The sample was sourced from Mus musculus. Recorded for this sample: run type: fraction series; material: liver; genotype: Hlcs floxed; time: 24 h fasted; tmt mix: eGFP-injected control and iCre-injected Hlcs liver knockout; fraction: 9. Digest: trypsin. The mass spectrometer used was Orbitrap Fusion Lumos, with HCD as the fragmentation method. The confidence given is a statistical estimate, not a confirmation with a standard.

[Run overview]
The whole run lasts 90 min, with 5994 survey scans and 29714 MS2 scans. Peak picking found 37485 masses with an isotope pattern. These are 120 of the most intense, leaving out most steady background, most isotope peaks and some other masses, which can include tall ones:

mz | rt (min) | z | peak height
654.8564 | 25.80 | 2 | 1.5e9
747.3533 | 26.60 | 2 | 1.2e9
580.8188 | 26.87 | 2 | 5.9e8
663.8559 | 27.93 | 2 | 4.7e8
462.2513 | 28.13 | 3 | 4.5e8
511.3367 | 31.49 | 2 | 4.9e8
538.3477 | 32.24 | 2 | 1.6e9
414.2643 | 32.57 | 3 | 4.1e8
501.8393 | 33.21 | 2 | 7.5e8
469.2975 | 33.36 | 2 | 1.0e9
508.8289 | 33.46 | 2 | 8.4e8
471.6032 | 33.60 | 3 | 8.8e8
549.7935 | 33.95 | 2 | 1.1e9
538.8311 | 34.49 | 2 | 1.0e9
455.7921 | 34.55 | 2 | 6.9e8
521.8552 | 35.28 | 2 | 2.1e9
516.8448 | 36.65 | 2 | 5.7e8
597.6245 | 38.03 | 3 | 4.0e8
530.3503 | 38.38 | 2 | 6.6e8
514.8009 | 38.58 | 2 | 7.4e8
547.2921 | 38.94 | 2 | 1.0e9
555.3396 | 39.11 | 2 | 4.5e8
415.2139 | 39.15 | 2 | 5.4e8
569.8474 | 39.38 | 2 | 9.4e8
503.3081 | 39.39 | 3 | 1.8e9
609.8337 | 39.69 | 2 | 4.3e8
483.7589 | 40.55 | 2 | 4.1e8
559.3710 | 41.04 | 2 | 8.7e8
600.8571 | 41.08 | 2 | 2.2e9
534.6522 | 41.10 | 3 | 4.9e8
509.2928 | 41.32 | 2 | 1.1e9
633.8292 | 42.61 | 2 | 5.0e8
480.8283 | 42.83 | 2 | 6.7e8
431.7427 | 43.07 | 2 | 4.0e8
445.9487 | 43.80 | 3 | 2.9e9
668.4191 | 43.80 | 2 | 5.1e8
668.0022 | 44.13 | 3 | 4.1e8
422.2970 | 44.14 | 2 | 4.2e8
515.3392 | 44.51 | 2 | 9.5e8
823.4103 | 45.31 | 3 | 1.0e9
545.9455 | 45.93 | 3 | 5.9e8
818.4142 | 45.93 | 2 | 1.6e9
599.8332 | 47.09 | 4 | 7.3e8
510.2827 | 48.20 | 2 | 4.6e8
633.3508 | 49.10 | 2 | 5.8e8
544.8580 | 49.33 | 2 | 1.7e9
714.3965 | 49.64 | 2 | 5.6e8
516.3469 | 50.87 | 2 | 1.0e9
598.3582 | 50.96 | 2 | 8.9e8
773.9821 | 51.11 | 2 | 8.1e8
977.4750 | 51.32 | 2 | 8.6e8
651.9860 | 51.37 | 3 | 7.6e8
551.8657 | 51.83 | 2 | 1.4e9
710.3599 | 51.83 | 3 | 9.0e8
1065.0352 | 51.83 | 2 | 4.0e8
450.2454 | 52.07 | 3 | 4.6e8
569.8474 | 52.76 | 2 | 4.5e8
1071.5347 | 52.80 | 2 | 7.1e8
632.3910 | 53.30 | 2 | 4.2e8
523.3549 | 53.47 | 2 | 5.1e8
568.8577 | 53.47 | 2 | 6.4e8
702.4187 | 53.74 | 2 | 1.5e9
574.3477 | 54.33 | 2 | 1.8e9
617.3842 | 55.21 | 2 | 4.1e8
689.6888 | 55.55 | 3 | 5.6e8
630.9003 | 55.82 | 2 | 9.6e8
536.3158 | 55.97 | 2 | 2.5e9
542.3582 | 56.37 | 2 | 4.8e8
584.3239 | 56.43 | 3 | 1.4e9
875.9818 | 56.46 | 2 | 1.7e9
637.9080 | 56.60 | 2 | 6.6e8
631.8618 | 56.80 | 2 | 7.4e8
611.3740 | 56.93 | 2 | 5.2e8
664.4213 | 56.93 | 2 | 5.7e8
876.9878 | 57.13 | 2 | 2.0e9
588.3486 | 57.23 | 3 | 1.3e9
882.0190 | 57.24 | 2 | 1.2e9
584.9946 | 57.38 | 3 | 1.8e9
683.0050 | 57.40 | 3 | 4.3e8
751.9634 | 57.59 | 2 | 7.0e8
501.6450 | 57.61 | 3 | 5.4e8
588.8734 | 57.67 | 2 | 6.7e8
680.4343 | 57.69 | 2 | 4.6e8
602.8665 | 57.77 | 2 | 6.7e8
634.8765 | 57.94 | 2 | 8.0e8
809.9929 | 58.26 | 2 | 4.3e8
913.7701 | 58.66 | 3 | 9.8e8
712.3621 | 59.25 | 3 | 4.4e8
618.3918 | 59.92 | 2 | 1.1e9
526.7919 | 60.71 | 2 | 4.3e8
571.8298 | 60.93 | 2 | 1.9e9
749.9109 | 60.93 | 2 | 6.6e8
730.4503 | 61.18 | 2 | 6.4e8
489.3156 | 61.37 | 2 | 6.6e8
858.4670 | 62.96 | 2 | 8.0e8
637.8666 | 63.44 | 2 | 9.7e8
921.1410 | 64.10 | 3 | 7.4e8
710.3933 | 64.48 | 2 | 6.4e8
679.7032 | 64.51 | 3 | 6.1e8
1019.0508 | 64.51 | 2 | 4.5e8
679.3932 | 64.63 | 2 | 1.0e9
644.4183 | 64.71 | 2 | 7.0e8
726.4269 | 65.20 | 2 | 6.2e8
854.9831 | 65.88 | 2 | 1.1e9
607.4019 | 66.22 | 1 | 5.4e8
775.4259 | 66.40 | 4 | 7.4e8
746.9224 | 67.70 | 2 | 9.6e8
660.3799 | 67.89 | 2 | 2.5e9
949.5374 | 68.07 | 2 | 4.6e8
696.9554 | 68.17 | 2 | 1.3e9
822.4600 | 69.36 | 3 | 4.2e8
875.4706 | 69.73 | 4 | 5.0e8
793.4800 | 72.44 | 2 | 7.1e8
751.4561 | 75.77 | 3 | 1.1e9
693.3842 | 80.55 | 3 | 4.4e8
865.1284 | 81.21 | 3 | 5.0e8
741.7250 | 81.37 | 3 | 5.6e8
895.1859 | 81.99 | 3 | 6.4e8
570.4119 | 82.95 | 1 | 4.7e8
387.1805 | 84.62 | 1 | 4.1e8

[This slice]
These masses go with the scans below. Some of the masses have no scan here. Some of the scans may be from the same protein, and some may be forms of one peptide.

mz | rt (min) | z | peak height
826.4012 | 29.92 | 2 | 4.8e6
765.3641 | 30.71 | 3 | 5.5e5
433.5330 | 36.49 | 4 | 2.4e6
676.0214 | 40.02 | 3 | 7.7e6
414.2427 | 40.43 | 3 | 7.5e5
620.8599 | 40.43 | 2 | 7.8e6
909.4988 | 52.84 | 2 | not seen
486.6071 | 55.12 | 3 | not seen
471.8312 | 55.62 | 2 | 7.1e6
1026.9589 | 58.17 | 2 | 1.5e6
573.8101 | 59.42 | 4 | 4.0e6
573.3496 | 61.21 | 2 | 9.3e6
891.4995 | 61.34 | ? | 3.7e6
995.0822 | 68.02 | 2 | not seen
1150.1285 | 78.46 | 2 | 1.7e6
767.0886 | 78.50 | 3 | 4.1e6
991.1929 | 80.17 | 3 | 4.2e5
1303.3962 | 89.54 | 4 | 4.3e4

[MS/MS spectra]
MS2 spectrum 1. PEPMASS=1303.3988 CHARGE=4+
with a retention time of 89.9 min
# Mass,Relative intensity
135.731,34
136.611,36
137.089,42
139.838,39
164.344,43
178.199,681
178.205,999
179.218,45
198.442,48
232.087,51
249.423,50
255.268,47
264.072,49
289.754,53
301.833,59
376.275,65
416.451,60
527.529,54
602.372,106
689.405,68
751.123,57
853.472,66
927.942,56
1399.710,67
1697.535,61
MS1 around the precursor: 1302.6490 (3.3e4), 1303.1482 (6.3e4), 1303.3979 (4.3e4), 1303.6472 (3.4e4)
Hits: unidentified

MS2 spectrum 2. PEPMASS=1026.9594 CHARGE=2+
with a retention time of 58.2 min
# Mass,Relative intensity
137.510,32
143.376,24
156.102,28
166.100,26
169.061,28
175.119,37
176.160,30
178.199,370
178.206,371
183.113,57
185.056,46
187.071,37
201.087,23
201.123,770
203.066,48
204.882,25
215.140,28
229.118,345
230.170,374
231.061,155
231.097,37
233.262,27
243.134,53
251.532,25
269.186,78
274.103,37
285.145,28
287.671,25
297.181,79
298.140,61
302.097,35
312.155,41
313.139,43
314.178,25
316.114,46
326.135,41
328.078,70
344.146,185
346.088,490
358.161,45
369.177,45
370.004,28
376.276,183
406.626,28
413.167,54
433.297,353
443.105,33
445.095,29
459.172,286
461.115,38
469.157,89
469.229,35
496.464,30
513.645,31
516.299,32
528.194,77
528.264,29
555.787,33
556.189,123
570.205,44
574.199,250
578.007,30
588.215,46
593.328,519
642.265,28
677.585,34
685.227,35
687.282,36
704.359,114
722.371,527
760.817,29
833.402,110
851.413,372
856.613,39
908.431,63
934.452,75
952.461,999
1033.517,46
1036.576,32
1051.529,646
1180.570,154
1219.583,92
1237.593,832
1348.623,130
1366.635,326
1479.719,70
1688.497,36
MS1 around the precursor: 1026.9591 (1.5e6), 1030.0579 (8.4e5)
Hits: {"DIDDDLEGEVTEEC[Carbamidomethyl]GK[TMT6plex]": "high"}
Protein: Poly(U)-binding-splicing factor PUF60 (Puf60, Q3UEB3)
Fragment assignments: {"952.461": "y6", "1237.593": "y9", "201.123": "a2", "1051.529": "y7", "722.371": "y4", "593.328": "y3", "346.088": "int(DDD)", "230.170": "whole tag", "851.413": "y5", "433.297": "y2", "229.118": "b2", "1366.635": "y10", "459.172": "b4", "574.199": "b5", "344.146": "b3", "376.276": "y1", "231.061": "int(DD)", "1180.570": "y8", "1348.623": "y10-18", "556.189": "b5-18", "704.359": "y4-18", "833.402": "y5-18", "1219.583": "y9-18", "934.452": "y6-18", "1479.719": "y11", "243.134": "int(LE)", "203.066": "int(DD-28)", "1033.517": "y7-18", "316.114": "int(EGE)", "358.161": "int(DLE)", "326.135": "b3-18", "231.097": "int(TE)", "187.071": "int(EG)", "687.282": "b6", "215.140": "int(LE-28)", "169.061": "int(EG-18)"}

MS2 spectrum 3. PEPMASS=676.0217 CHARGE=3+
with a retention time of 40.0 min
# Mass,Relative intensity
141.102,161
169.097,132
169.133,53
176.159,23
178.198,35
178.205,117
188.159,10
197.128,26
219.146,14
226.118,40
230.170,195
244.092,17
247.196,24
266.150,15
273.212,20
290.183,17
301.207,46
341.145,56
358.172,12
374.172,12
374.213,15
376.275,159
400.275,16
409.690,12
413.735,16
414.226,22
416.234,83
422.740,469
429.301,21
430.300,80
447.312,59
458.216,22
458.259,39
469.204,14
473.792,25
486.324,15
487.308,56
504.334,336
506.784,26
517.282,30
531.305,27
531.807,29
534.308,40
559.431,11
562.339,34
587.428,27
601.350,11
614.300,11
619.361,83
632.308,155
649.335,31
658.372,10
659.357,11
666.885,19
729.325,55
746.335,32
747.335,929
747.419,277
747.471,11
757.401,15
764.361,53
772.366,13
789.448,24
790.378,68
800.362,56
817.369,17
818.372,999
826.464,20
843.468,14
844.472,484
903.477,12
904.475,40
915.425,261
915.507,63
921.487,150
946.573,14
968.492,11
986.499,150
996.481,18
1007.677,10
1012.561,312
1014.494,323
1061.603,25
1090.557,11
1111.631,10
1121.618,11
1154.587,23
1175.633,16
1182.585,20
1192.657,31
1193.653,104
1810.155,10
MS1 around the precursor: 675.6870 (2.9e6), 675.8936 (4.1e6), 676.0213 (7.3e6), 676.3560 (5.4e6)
Hits: {"[TMT6plex]-ADTDDAPVPAPAGDQK[TMT6plex]": "high"}
Protein: Nucleobindin-1 (Nucb1, Q02819)
Fragment assignments: {"818.372": "b6", "747.335": "b5", "844.472": "y6", "422.740": "y6^2+", "504.334": "y2", "1014.494": "b8", "1012.561": "y8", "747.419": "y5", "915.425": "b7", "230.170": "whole tag", "141.102": "int(AP-28)", "376.275": "y1", "632.308": "b4", "986.499": "a8", "169.097": "int(AP)", "619.361": "y3", "416.234": "b2", "790.378": "a6", "915.507": "y7", "487.308": "y2-17", "341.145": "int(PAGD)", "800.362": "b6-18", "729.325": "b5-18", "169.133": "int(PV-28)", "301.207": "b1", "226.118": "int(PAG)", "458.259": "y7^2+", "517.282": "b3", "197.128": "int(PV)", "506.784": "y8^2+", "1154.587": "a10", "414.226": "y6-17^2+", "826.464": "y6-18", "1182.585": "b10", "273.212": "a1", "996.481": "b8-18", "244.092": "int(DQ)", "413.735": "y6-18^2+", "374.213": "y5^2+", "266.150": "int(PAP)", "486.324": "y2-18", "469.204": "int(PAGDQ)", "659.357": "y4-17", "614.300": "b4-18", "601.350": "y3-18", "658.372": "y4-18", "1111.631": "y9"}

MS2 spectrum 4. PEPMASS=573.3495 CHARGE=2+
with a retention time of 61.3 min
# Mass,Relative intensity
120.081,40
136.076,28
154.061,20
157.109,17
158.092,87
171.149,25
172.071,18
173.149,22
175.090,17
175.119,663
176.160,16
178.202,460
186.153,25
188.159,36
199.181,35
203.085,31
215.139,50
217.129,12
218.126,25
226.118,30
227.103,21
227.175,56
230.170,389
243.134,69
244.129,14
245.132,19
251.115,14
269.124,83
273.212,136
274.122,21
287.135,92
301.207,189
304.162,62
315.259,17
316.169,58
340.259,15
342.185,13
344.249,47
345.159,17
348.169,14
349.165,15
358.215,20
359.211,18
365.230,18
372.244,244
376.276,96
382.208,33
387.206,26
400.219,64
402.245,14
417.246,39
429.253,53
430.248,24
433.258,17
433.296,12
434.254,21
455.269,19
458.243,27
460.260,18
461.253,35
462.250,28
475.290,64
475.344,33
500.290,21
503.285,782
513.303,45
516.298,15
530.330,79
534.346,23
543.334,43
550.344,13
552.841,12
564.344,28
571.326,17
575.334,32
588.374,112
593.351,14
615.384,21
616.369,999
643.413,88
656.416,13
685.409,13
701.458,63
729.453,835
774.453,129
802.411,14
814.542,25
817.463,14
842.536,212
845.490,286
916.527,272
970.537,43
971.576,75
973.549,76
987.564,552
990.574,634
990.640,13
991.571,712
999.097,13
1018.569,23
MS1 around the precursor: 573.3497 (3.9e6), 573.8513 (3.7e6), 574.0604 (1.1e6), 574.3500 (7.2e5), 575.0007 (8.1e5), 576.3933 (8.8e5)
Hits: {"[TMT6plex]-AAMILLER": "high"}
Protein: Ribokinase (Rbks, Q8R1Q9)
Fragment assignments: {"616.369": "b4", "729.453": "b5", "503.285": "b3", "175.119": "y1", "230.170": "whole tag", "845.490": "y7", "372.244": "b2", "842.536": "b6", "301.207": "b1", "273.212": "a1", "774.453": "y6", "588.374": "a4", "287.135": "y2-17", "643.413": "y5", "158.092": "y1-17", "530.330": "y4", "971.576": "b7", "243.134": "int(LE)", "400.219": "y3-17", "475.290": "a3", "701.458": "a5", "304.162": "y2", "316.169": "int(AMI)", "227.175": "int(IL)", "429.253": "int(AMIL)", "215.139": "int(LE-28)", "344.249": "a2", "513.303": "y4-17", "417.246": "y3", "199.181": "int(IL-28)", "203.085": "int(AM)", "564.344": "precursor-18^2+", "814.542": "a6", "358.215": "int(MIL)", "245.132": "int(MI)", "157.109": "y1-18", "175.090": "int(AM-28)", "340.259": "int(ILL)"}

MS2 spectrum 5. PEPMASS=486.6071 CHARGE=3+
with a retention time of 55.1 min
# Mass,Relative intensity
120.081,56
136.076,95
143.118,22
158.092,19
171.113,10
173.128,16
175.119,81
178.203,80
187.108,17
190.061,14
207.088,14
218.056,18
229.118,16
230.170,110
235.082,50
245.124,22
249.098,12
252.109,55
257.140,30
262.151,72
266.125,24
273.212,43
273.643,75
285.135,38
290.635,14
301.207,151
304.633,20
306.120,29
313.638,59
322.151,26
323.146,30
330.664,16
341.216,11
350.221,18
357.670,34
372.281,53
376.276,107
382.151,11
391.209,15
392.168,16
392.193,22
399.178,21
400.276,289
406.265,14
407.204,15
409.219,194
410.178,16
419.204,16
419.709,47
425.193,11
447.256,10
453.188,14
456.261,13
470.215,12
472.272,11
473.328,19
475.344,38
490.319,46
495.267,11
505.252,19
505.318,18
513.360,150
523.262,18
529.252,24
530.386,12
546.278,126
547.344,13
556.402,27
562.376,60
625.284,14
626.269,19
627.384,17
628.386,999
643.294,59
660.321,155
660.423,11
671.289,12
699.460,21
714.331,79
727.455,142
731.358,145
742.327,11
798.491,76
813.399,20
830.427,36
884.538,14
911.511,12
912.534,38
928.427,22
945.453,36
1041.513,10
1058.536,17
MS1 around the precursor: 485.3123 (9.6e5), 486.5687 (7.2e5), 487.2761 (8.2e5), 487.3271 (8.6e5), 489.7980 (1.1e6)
Hits: {"[TMT6plex]-AVLDVANHFSR": "high"}
Protein: Peroxisomal membrane protein PEX13 (Pex13, Q9D0K1)
Fragment assignments: {"628.386": "b4", "400.276": "b2", "409.219": "y3", "660.321": "y5", "301.207": "b1", "513.360": "b3", "731.358": "y6", "727.455": "b5", "546.278": "y4", "230.170": "whole tag", "175.119": "y1", "714.331": "y6-17", "798.491": "b6", "273.643": "y4^2+", "262.151": "y2", "643.294": "y5-17", "120.081": "F immonium", "252.109": "int(NH)", "372.281": "a2", "273.212": "a1", "285.135": "int(HF)", "912.534": "b7", "945.453": "y8", "830.427": "y7", "357.670": "y6-17^2+", "323.146": "int(ANH)", "257.140": "int(HF-28)", "322.151": "y5-17^2+", "529.252": "y4-17", "143.118": "int(VA-28)", "928.427": "y8-17", "392.193": "y3-17", "245.124": "y2-17", "699.460": "a5", "399.178": "int(NHF)", "813.399": "y7-17", "158.092": "y1-17", "1058.536": "y9", "229.118": "int(LD)", "330.664": "y5^2+", "407.204": "y7-17^2+", "391.209": "y3-18", "884.538": "a7", "470.215": "int(ANHF)", "1041.513": "y9-17", "171.113": "int(VA)"}

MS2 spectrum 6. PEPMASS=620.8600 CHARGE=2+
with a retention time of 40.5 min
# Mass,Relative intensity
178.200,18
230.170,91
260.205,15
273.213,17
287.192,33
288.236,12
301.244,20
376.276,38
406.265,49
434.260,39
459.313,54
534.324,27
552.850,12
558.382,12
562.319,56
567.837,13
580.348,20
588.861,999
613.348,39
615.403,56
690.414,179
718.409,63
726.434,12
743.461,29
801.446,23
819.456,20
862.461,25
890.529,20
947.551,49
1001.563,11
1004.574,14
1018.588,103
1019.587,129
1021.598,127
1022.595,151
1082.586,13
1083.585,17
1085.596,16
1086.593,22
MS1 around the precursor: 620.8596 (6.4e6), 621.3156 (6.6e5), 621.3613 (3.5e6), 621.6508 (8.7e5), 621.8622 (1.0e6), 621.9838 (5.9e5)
Hits: {"[TMT6plex]-GFQGVM[Oxidation]K[TMT6plex]": "fairly high"}
Protein: Large ribosomal subunit protein uL3m (Mrpl3, Q99N95)
Fragment assignments: {"588.861": "precursor-64^2+", "690.414": "a5", "230.170": "whole tag", "718.409": "b5", "615.403": "y4-64", "562.319": "b3", "459.313": "y2-64", "406.265": "a2", "434.260": "b2", "376.276": "y1", "287.192": "b1", "743.461": "y5-64", "534.324": "a3", "801.446": "b6-64", "890.529": "y6-64", "558.382": "y3-64"}

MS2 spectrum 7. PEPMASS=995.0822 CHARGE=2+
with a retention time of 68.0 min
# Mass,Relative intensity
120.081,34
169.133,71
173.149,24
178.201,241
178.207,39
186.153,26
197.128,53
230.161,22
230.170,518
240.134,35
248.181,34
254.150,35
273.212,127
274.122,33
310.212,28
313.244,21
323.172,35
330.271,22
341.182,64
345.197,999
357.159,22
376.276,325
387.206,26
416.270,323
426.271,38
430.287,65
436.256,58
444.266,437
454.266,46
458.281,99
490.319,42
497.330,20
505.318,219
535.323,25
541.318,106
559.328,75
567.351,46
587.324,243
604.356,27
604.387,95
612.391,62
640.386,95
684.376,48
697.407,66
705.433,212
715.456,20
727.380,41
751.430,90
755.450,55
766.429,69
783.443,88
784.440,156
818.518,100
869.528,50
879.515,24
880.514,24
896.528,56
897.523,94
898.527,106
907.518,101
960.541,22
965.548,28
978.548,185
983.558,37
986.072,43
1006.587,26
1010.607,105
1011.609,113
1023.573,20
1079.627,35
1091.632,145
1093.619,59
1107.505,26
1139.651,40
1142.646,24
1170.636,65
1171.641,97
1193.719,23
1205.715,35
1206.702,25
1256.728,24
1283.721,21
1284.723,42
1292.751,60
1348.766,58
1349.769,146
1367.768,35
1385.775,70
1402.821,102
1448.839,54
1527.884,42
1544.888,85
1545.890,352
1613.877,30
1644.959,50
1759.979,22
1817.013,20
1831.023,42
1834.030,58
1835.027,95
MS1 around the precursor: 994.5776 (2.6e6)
Hits: {"[TMT6plex]-DLEPVLSVGVFNNK[TMT6plex]": "fairly high"}
Protein: Torsin-1B (Tor1b, Q9ER41)
Fragment assignments: {"345.197": "b1", "230.170": "whole tag", "376.276": "y1", "587.324": "b3", "1402.821": "y11", "907.518": "y6", "458.281": "b2", "751.430": "y4", "783.443": "b5", "559.328": "a3", "1385.775": "b11", "430.287": "a2", "1093.619": "y8", "896.528": "b6", "755.450": "a5", "1644.959": "y13", "684.376": "b4", "986.072": "precursor-18^2+", "490.319": "y2", "1139.651": "b9", "983.558": "b7", "1367.768": "b11-18", "120.081": "F immonium", "1613.877": "b13", "965.548": "b7-18", "310.212": "int(PVL)", "604.356": "y3", "1006.587": "y7", "1206.702": "y9"}
Likely interfering peptide: [TMT6plex]-DVPVGSIIC[Carbamidomethyl]ITVEK[TMT6plex] [z=2] - b2 444.266, y2 505.318, b3 541.318, y3 604.387, b4 640.386, b5 697.407, y4 705.433, b6 784.440, y5 818.518, b7 897.523, y6 978.548, b8 1010.607, y7 1091.632, b9 1170.636, b10 1283.721, y10 1348.766, y12 1544.888

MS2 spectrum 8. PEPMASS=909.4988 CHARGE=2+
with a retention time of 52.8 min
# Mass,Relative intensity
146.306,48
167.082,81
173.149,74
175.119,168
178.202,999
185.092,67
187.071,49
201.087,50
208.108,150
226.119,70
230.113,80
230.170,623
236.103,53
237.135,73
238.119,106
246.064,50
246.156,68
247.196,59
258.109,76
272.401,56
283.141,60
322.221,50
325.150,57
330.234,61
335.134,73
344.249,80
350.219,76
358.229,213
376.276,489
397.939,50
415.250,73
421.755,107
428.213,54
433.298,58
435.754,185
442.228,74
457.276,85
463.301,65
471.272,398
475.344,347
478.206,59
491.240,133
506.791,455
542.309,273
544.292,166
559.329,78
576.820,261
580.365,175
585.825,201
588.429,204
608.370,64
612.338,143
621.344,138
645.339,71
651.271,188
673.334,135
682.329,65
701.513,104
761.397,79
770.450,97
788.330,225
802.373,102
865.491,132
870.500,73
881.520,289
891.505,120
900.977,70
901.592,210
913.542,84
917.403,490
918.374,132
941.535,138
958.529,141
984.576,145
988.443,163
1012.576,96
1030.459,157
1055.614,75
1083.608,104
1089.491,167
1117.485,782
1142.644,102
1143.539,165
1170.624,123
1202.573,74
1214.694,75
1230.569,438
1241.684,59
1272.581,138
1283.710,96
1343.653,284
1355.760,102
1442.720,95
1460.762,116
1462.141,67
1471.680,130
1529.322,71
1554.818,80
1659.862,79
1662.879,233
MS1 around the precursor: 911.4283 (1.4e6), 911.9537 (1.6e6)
Hits: {"[TMT6plex]-QGEEEDAEIIVK[TMT6plex]": "high"}
Protein: Poly(U)-binding-splicing factor PUF60 (Puf60, Q3UEB3)
Fragment assignments: {"1117.485": "b8", "230.170": "whole tag", "917.403": "b6", "376.276": "y1", "1230.569": "b9", "475.344": "y2", "1343.653": "b10", "358.229": "b1", "901.592": "y6", "588.429": "y3", "1089.491": "a8", "544.292": "b3", "988.443": "b7", "673.334": "b4", "1460.762": "y11", "701.513": "y4", "802.373": "b5", "1442.720": "b11", "1202.573": "a9", "415.250": "b2", "645.339": "a4", "900.977": "precursor-17^2+", "330.234": "a1"}

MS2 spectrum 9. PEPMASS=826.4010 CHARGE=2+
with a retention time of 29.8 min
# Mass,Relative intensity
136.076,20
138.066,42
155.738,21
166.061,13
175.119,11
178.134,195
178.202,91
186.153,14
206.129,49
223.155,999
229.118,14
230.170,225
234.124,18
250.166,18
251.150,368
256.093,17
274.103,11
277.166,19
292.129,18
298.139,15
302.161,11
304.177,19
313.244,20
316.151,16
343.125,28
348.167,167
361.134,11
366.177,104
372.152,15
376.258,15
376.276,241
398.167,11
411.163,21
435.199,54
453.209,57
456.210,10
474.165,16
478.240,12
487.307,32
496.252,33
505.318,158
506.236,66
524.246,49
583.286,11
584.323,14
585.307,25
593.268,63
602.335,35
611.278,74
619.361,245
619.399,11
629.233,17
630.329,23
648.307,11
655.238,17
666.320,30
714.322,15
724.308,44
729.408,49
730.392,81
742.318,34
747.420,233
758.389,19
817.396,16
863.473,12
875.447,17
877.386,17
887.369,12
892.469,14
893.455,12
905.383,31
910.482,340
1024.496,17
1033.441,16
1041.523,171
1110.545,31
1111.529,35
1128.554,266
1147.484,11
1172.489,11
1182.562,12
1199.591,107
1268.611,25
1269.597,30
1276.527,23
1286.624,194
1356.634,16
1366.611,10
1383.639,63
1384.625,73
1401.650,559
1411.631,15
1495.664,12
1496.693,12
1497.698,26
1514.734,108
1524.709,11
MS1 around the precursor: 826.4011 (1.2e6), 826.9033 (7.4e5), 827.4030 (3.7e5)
Hits: unidentified

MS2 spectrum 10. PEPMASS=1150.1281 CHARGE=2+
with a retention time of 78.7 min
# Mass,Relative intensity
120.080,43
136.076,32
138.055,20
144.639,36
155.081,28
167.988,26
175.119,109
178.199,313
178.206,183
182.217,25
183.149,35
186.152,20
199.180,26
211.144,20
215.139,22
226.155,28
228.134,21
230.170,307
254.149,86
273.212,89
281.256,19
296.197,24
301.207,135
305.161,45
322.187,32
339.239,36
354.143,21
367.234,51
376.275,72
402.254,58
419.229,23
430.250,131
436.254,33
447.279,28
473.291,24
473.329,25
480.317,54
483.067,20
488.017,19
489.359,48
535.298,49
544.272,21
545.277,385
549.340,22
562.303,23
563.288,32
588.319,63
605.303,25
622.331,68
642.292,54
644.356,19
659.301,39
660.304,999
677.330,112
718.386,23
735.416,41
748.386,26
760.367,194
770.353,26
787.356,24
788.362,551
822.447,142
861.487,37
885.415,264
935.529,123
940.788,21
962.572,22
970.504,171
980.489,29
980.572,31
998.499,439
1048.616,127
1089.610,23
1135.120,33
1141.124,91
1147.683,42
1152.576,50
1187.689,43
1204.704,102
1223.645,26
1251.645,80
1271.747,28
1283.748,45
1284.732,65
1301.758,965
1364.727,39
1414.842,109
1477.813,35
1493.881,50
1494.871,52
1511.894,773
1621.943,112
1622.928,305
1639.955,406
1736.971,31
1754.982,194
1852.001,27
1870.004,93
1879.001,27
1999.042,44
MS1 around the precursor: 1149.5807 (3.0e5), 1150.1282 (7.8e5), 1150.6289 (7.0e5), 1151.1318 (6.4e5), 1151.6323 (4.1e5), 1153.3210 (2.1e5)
Hits: {"[TMT6plex]-AEDDQPLPGVLLSLSGGVFR": "high"}
Protein: BOS complex subunit NOMO1 (Nomo1, Q6GQT9)
Fragment assignments: {"660.304": "b4", "1301.758": "y13", "1511.894": "y15", "788.362": "b5", "998.499": "b7", "1639.955": "y16", "545.277": "b3", "230.170": "whole tag", "1622.928": "y16-17", "885.415": "b6", "1754.982": "y17", "760.367": "a5", "970.504": "a7", "822.447": "y8", "301.207": "b1", "430.250": "b2", "1048.616": "y10", "935.529": "y9", "1621.943": "y16-18", "175.119": "y1", "1414.842": "y14", "1204.704": "y12", "1870.004": "y18", "1141.124": "precursor-18^2+", "273.212": "a1", "254.149": "int(PGV)", "1251.645": "b10", "622.331": "y6", "1284.732": "y13-17", "402.254": "a2", "642.292": "b4-18", "480.317": "int(PGVLL)", "1494.871": "y15-17", "367.234": "int(LPGV)", "1152.576": "b9", "1493.881": "y15-18", "535.298": "y5", "305.161": "y2-17", "1283.748": "y13-18", "1999.042": "y19", "120.080": "F immonium", "1187.689": "y12-17", "1147.683": "y11", "735.416": "y7", "1364.727": "b11", "1477.813": "b12", "183.149": "int(PL-28)", "436.254": "int(QPLP)", "322.187": "y2", "1736.971": "y17-18", "980.489": "b7-18", "155.081": "int(PG)", "1852.001": "y18-18", "1879.001": "b17", "1223.645": "a10", "770.353": "b5-18", "605.303": "y6-17", "718.386": "y7-17", "211.144": "int(PL)"}

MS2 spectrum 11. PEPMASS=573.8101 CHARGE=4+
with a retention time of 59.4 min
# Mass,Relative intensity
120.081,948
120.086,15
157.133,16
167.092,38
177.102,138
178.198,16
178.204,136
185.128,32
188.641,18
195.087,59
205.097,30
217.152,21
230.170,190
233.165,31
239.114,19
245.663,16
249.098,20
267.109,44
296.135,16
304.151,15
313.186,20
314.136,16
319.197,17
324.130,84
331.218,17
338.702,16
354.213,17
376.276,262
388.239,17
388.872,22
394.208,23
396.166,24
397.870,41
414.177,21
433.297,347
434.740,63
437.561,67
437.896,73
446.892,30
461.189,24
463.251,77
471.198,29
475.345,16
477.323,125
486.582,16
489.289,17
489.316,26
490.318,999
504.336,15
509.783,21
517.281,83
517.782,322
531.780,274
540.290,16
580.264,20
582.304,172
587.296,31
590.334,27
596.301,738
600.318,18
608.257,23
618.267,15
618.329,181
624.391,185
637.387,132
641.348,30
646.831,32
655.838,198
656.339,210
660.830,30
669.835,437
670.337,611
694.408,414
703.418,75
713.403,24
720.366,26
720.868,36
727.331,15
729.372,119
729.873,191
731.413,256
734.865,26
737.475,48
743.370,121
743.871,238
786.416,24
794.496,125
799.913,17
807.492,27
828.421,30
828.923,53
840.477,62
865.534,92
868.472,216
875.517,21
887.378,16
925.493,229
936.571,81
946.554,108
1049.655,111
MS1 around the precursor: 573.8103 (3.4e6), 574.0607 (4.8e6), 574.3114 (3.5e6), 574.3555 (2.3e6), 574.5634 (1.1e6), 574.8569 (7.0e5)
Hits: {"[TMT6plex]-TGETIHGHEFFIGFGGK[TMT6plex]": "high"}
Protein: Ribokinase (Rbks, Q8R1Q9)
Fragment assignments: {"490.318": "y3", "120.081": "F immonium", "596.301": "b9^2+", "670.337": "b10^2+ isotope", "669.835": "b10^2+", "694.408": "y5", "433.297": "y2", "531.780": "b8^2+", "376.276": "y1", "731.413": "b5", "925.493": "b7", "868.472": "b6", "230.170": "whole tag", "618.329": "b4", "177.102": "int(GF-28)", "637.387": "y4", "743.370": "b11^2+", "324.130": "int(GHE)", "517.281": "b3", "463.251": "b7^2+", "703.418": "a5", "434.740": "b6^2+", "840.477": "a6", "195.087": "int(HG)", "828.923": "b13^2+ isotope", "267.109": "int(HE)", "397.870": "b9^3+", "167.092": "int(HG-28)", "587.296": "b9-18^2+", "828.421": "b13^2+", "205.097": "int(GF)", "660.830": "b10-18^2+", "446.892": "b10^3+", "471.198": "int(GHEF)", "807.492": "y6", "590.334": "a4", "396.166": "int(HEF-18)", "713.403": "b5-18", "461.189": "int(HGHE)", "414.177": "int(HEF)", "217.152": "y2^2+", "249.098": "int(HE-18)", "239.114": "int(HE-28)", "600.318": "b4-18", "188.641": "y1^2+", "799.913": "b12^2+", "331.218": "b1", "489.289": "a3", "388.239": "b2", "319.197": "y4^2+", "245.663": "y3^2+"}

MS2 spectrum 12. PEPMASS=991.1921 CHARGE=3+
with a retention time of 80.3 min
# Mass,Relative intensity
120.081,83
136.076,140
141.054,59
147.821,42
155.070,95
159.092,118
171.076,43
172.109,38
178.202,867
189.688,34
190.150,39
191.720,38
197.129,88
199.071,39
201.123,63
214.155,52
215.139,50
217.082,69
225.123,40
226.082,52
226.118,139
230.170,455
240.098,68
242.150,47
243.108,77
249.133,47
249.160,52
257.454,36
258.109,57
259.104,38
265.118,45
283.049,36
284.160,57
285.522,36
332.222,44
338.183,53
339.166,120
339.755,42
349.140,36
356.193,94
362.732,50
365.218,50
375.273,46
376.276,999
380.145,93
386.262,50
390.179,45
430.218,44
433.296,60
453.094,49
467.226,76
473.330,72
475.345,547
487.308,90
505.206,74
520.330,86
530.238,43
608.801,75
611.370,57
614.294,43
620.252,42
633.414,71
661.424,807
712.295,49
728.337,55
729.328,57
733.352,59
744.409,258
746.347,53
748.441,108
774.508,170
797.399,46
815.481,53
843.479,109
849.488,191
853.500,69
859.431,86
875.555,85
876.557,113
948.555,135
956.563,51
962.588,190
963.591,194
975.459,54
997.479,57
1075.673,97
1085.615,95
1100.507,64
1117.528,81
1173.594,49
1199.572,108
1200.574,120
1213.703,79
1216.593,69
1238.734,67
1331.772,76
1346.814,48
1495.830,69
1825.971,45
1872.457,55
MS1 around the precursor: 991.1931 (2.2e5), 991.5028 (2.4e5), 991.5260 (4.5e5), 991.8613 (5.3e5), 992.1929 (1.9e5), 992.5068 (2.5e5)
Hits: {"QINQFDLSGNVITSSEYLSTLWVK[TMT6plex]": "high"}
Protein: BOS complex subunit NOMO1 (Nomo1, Q6GQT9)
Fragment assignments: {"376.276": "y1", "661.424": "y3", "475.345": "y2", "230.170": "whole tag", "963.591": "y6 isotope", "962.588": "y6", "774.508": "y4", "136.076": "Y immonium", "339.166": "b3-17", "1200.574": "b11-17 isotope", "159.092": "W immonium", "1199.572": "b11-17", "1075.673": "y7", "356.193": "b3", "380.145": "int(SEY)", "197.129": "int(IT-18)", "859.431": "b7", "875.555": "y5", "120.081": "F immonium", "1117.528": "b10", "243.108": "int(NQ)", "467.226": "b4-17", "505.206": "int(NQFD)", "1216.593": "b11", "217.082": "int(SE)", "1238.734": "y8", "1100.507": "b10-17", "201.123": "int(LS)", "729.328": "b6-17", "728.337": "b6-18", "746.347": "b6", "338.183": "b3-18", "214.155": "a2", "215.139": "int(IT)", "242.150": "b2", "390.179": "int(NQF)", "614.294": "b5-17", "225.123": "b2-17", "199.071": "int(SE-18)", "259.104": "int(SGN)"}

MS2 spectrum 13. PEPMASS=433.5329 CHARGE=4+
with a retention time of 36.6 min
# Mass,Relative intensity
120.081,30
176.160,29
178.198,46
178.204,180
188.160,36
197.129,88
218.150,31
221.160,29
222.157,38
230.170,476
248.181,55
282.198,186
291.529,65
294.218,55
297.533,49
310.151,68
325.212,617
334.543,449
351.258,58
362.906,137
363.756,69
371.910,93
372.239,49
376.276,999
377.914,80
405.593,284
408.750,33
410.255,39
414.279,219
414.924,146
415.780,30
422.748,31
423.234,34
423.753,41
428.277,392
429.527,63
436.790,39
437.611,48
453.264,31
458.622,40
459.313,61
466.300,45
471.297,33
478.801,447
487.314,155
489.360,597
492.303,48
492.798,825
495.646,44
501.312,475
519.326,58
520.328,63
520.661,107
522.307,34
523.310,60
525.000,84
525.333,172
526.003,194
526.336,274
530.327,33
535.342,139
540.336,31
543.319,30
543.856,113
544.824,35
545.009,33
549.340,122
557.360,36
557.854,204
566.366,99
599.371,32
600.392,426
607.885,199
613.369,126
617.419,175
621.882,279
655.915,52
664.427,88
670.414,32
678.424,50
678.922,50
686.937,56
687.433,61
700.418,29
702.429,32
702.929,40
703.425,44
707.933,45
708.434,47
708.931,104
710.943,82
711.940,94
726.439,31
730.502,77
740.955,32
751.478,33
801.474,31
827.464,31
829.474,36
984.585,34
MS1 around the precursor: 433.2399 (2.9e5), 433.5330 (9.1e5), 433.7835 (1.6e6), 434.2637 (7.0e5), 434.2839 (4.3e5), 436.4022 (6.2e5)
Hits: {"[TMT6plex]-K[TMT6plex]REEIQLK[TMT6plex]": "high"}
Protein: Torsin-1B (Tor1b, Q9ER41)
Fragment assignments: {"376.276": "y1", "492.798": "b4-17^2+", "489.360": "y2", "230.170": "whole tag", "501.312": "b4^2+", "334.543": "b4^3+", "600.392": "y3-17", "428.277": "b3-17^2+", "621.882": "b6^2+", "557.854": "b5^2+", "617.419": "y3", "414.924": "b6^3+", "613.369": "b6-17^2+", "549.340": "b5-17^2+", "730.502": "y4", "363.756": "b2-17^2+", "291.529": "b3^3+", "294.218": "b1^2+", "678.922": "b7^2+ isotope", "678.424": "b7^2+", "372.239": "b5^3+", "492.303": "b4-18^2+", "436.790": "b3^2+", "984.585": "b4-17"}

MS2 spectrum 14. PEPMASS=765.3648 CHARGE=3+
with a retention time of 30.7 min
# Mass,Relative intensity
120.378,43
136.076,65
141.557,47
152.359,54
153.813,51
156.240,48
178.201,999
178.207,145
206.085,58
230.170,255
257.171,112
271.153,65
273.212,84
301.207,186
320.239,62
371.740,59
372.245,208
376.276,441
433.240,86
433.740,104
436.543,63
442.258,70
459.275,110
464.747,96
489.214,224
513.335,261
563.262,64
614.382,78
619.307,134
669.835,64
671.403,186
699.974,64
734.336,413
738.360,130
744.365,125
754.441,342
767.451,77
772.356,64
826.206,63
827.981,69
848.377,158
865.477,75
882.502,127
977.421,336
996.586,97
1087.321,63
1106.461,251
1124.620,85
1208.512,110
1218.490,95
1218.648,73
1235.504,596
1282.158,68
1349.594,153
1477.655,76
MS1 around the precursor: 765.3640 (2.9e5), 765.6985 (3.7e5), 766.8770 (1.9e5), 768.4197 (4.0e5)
Hits: {"[TMT6plex]-AASC[Carbamidomethyl]DNEEEIQM[Oxidation]GTHK[TMT6plex]": "high"}
Protein: HMG box-containing protein 1 (Hbp1, Q8R316)
Fragment assignments: {"1235.504": "b9", "376.276": "y1", "734.336": "b5", "754.441": "y5-64", "977.421": "b7", "513.335": "y2", "230.170": "whole tag", "1106.461": "b8", "372.245": "b2", "671.403": "y4", "301.207": "b1", "848.377": "b6", "619.307": "b4", "882.502": "y6-64", "257.171": "y2^2+", "459.275": "b3", "464.747": "y6-18^2+", "1124.620": "y8-64", "273.212": "a1", "614.382": "y3"}

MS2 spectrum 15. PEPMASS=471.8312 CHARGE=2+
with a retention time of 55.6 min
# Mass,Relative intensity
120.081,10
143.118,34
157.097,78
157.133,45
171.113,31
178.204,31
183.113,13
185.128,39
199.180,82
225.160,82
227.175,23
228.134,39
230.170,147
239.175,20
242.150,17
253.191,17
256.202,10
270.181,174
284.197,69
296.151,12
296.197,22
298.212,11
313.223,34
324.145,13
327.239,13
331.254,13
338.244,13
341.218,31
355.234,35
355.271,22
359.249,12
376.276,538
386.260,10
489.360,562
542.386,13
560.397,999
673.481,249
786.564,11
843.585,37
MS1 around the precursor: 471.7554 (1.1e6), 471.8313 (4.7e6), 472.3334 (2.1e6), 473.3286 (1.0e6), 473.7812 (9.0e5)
Hits: {"VGLIALK[TMT6plex]": "high"}
Protein: Large ribosomal subunit protein uL3m (Mrpl3, Q99N95)
Fragment assignments: {"560.397": "y3", "489.360": "y2", "376.276": "y1", "673.481": "y4", "270.181": "b3", "230.170": "whole tag", "199.180": "int(LI-28)", "157.097": "b2", "284.197": "int(GLI)", "157.133": "int(IA-28)", "185.128": "int(IA)", "843.585": "y6", "355.234": "int(GLIA)", "143.118": "int(GL-28)", "171.113": "int(GL)", "227.175": "int(LI)", "542.386": "y3-18", "359.249": "y1-17", "786.564": "y5", "298.212": "int(LIA)"}

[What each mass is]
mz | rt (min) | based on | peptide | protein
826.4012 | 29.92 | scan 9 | unknown | -
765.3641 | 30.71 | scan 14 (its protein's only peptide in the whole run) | [TMT6plex]-AASC[Carbamidomethyl]DNEEEIQM[Oxidation]GTHK[TMT6plex] | Hbp1 (rests on one peptide)
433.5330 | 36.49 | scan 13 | [TMT6plex]-K[TMT6plex]REEIQLK[TMT6plex] | Tor1b
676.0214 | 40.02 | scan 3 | [TMT6plex]-ADTDDAPVPAPAGDQK[TMT6plex] | Nucb1
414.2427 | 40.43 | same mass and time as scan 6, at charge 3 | [TMT6plex]-GFQGVM[Oxidation]K[TMT6plex] | Mrpl3
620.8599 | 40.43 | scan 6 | [TMT6plex]-GFQGVM[Oxidation]K[TMT6plex] | Mrpl3
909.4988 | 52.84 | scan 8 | [TMT6plex]-QGEEEDAEIIVK[TMT6plex] | Puf60
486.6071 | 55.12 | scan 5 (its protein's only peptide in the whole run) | [TMT6plex]-AVLDVANHFSR | Pex13 (rests on one peptide)
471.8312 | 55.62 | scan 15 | VGLIALK[TMT6plex] | Mrpl3
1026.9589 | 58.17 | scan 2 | DIDDDLEGEVTEEC[Carbamidomethyl]GK[TMT6plex] | Puf60
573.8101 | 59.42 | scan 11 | [TMT6plex]-TGETIHGHEFFIGFGGK[TMT6plex] | Rbks
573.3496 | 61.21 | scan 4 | [TMT6plex]-AAMILLER | Rbks
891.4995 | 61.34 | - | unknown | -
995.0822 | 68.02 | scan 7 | [TMT6plex]-DLEPVLSVGVFNNK[TMT6plex] | Tor1b
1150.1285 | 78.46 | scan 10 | [TMT6plex]-AEDDQPLPGVLLSLSGGVFR | Nomo1
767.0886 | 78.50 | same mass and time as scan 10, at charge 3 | [TMT6plex]-AEDDQPLPGVLLSLSGGVFR | Nomo1
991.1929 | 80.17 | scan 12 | QINQFDLSGNVITSSEYLSTLWVK[TMT6plex] | Nomo1
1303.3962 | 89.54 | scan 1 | unknown | -

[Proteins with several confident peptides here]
- Scans 2 and 8: 2 peptides of Poly(U)-binding-splicing factor PUF60 (Puf60, Q3UEB3). These scans cover residues 479-494 and 508-519 of its 564 residues.
- Scans 4 and 11: 2 peptides of Ribokinase (Rbks, Q8R1Q9). These scans cover residues 39-55 and 221-228 of its 323 residues.
- Scans 6 and 15: 2 peptides of Large ribosomal subunit protein uL3m (Mrpl3, Q99N95). These scans cover residues 97-103 and 214-220 of its 348 residues.
- Scans 7 and 13: 2 peptides of Torsin-1B (Tor1b, Q9ER41). These scans cover residues 234-255 of its 336 residues.
- Scans 10 and 12: 2 peptides of BOS complex subunit NOMO1 (Nomo1, Q6GQT9). These scans cover residues 876-895 and 1045-1068 of its 1214 residues.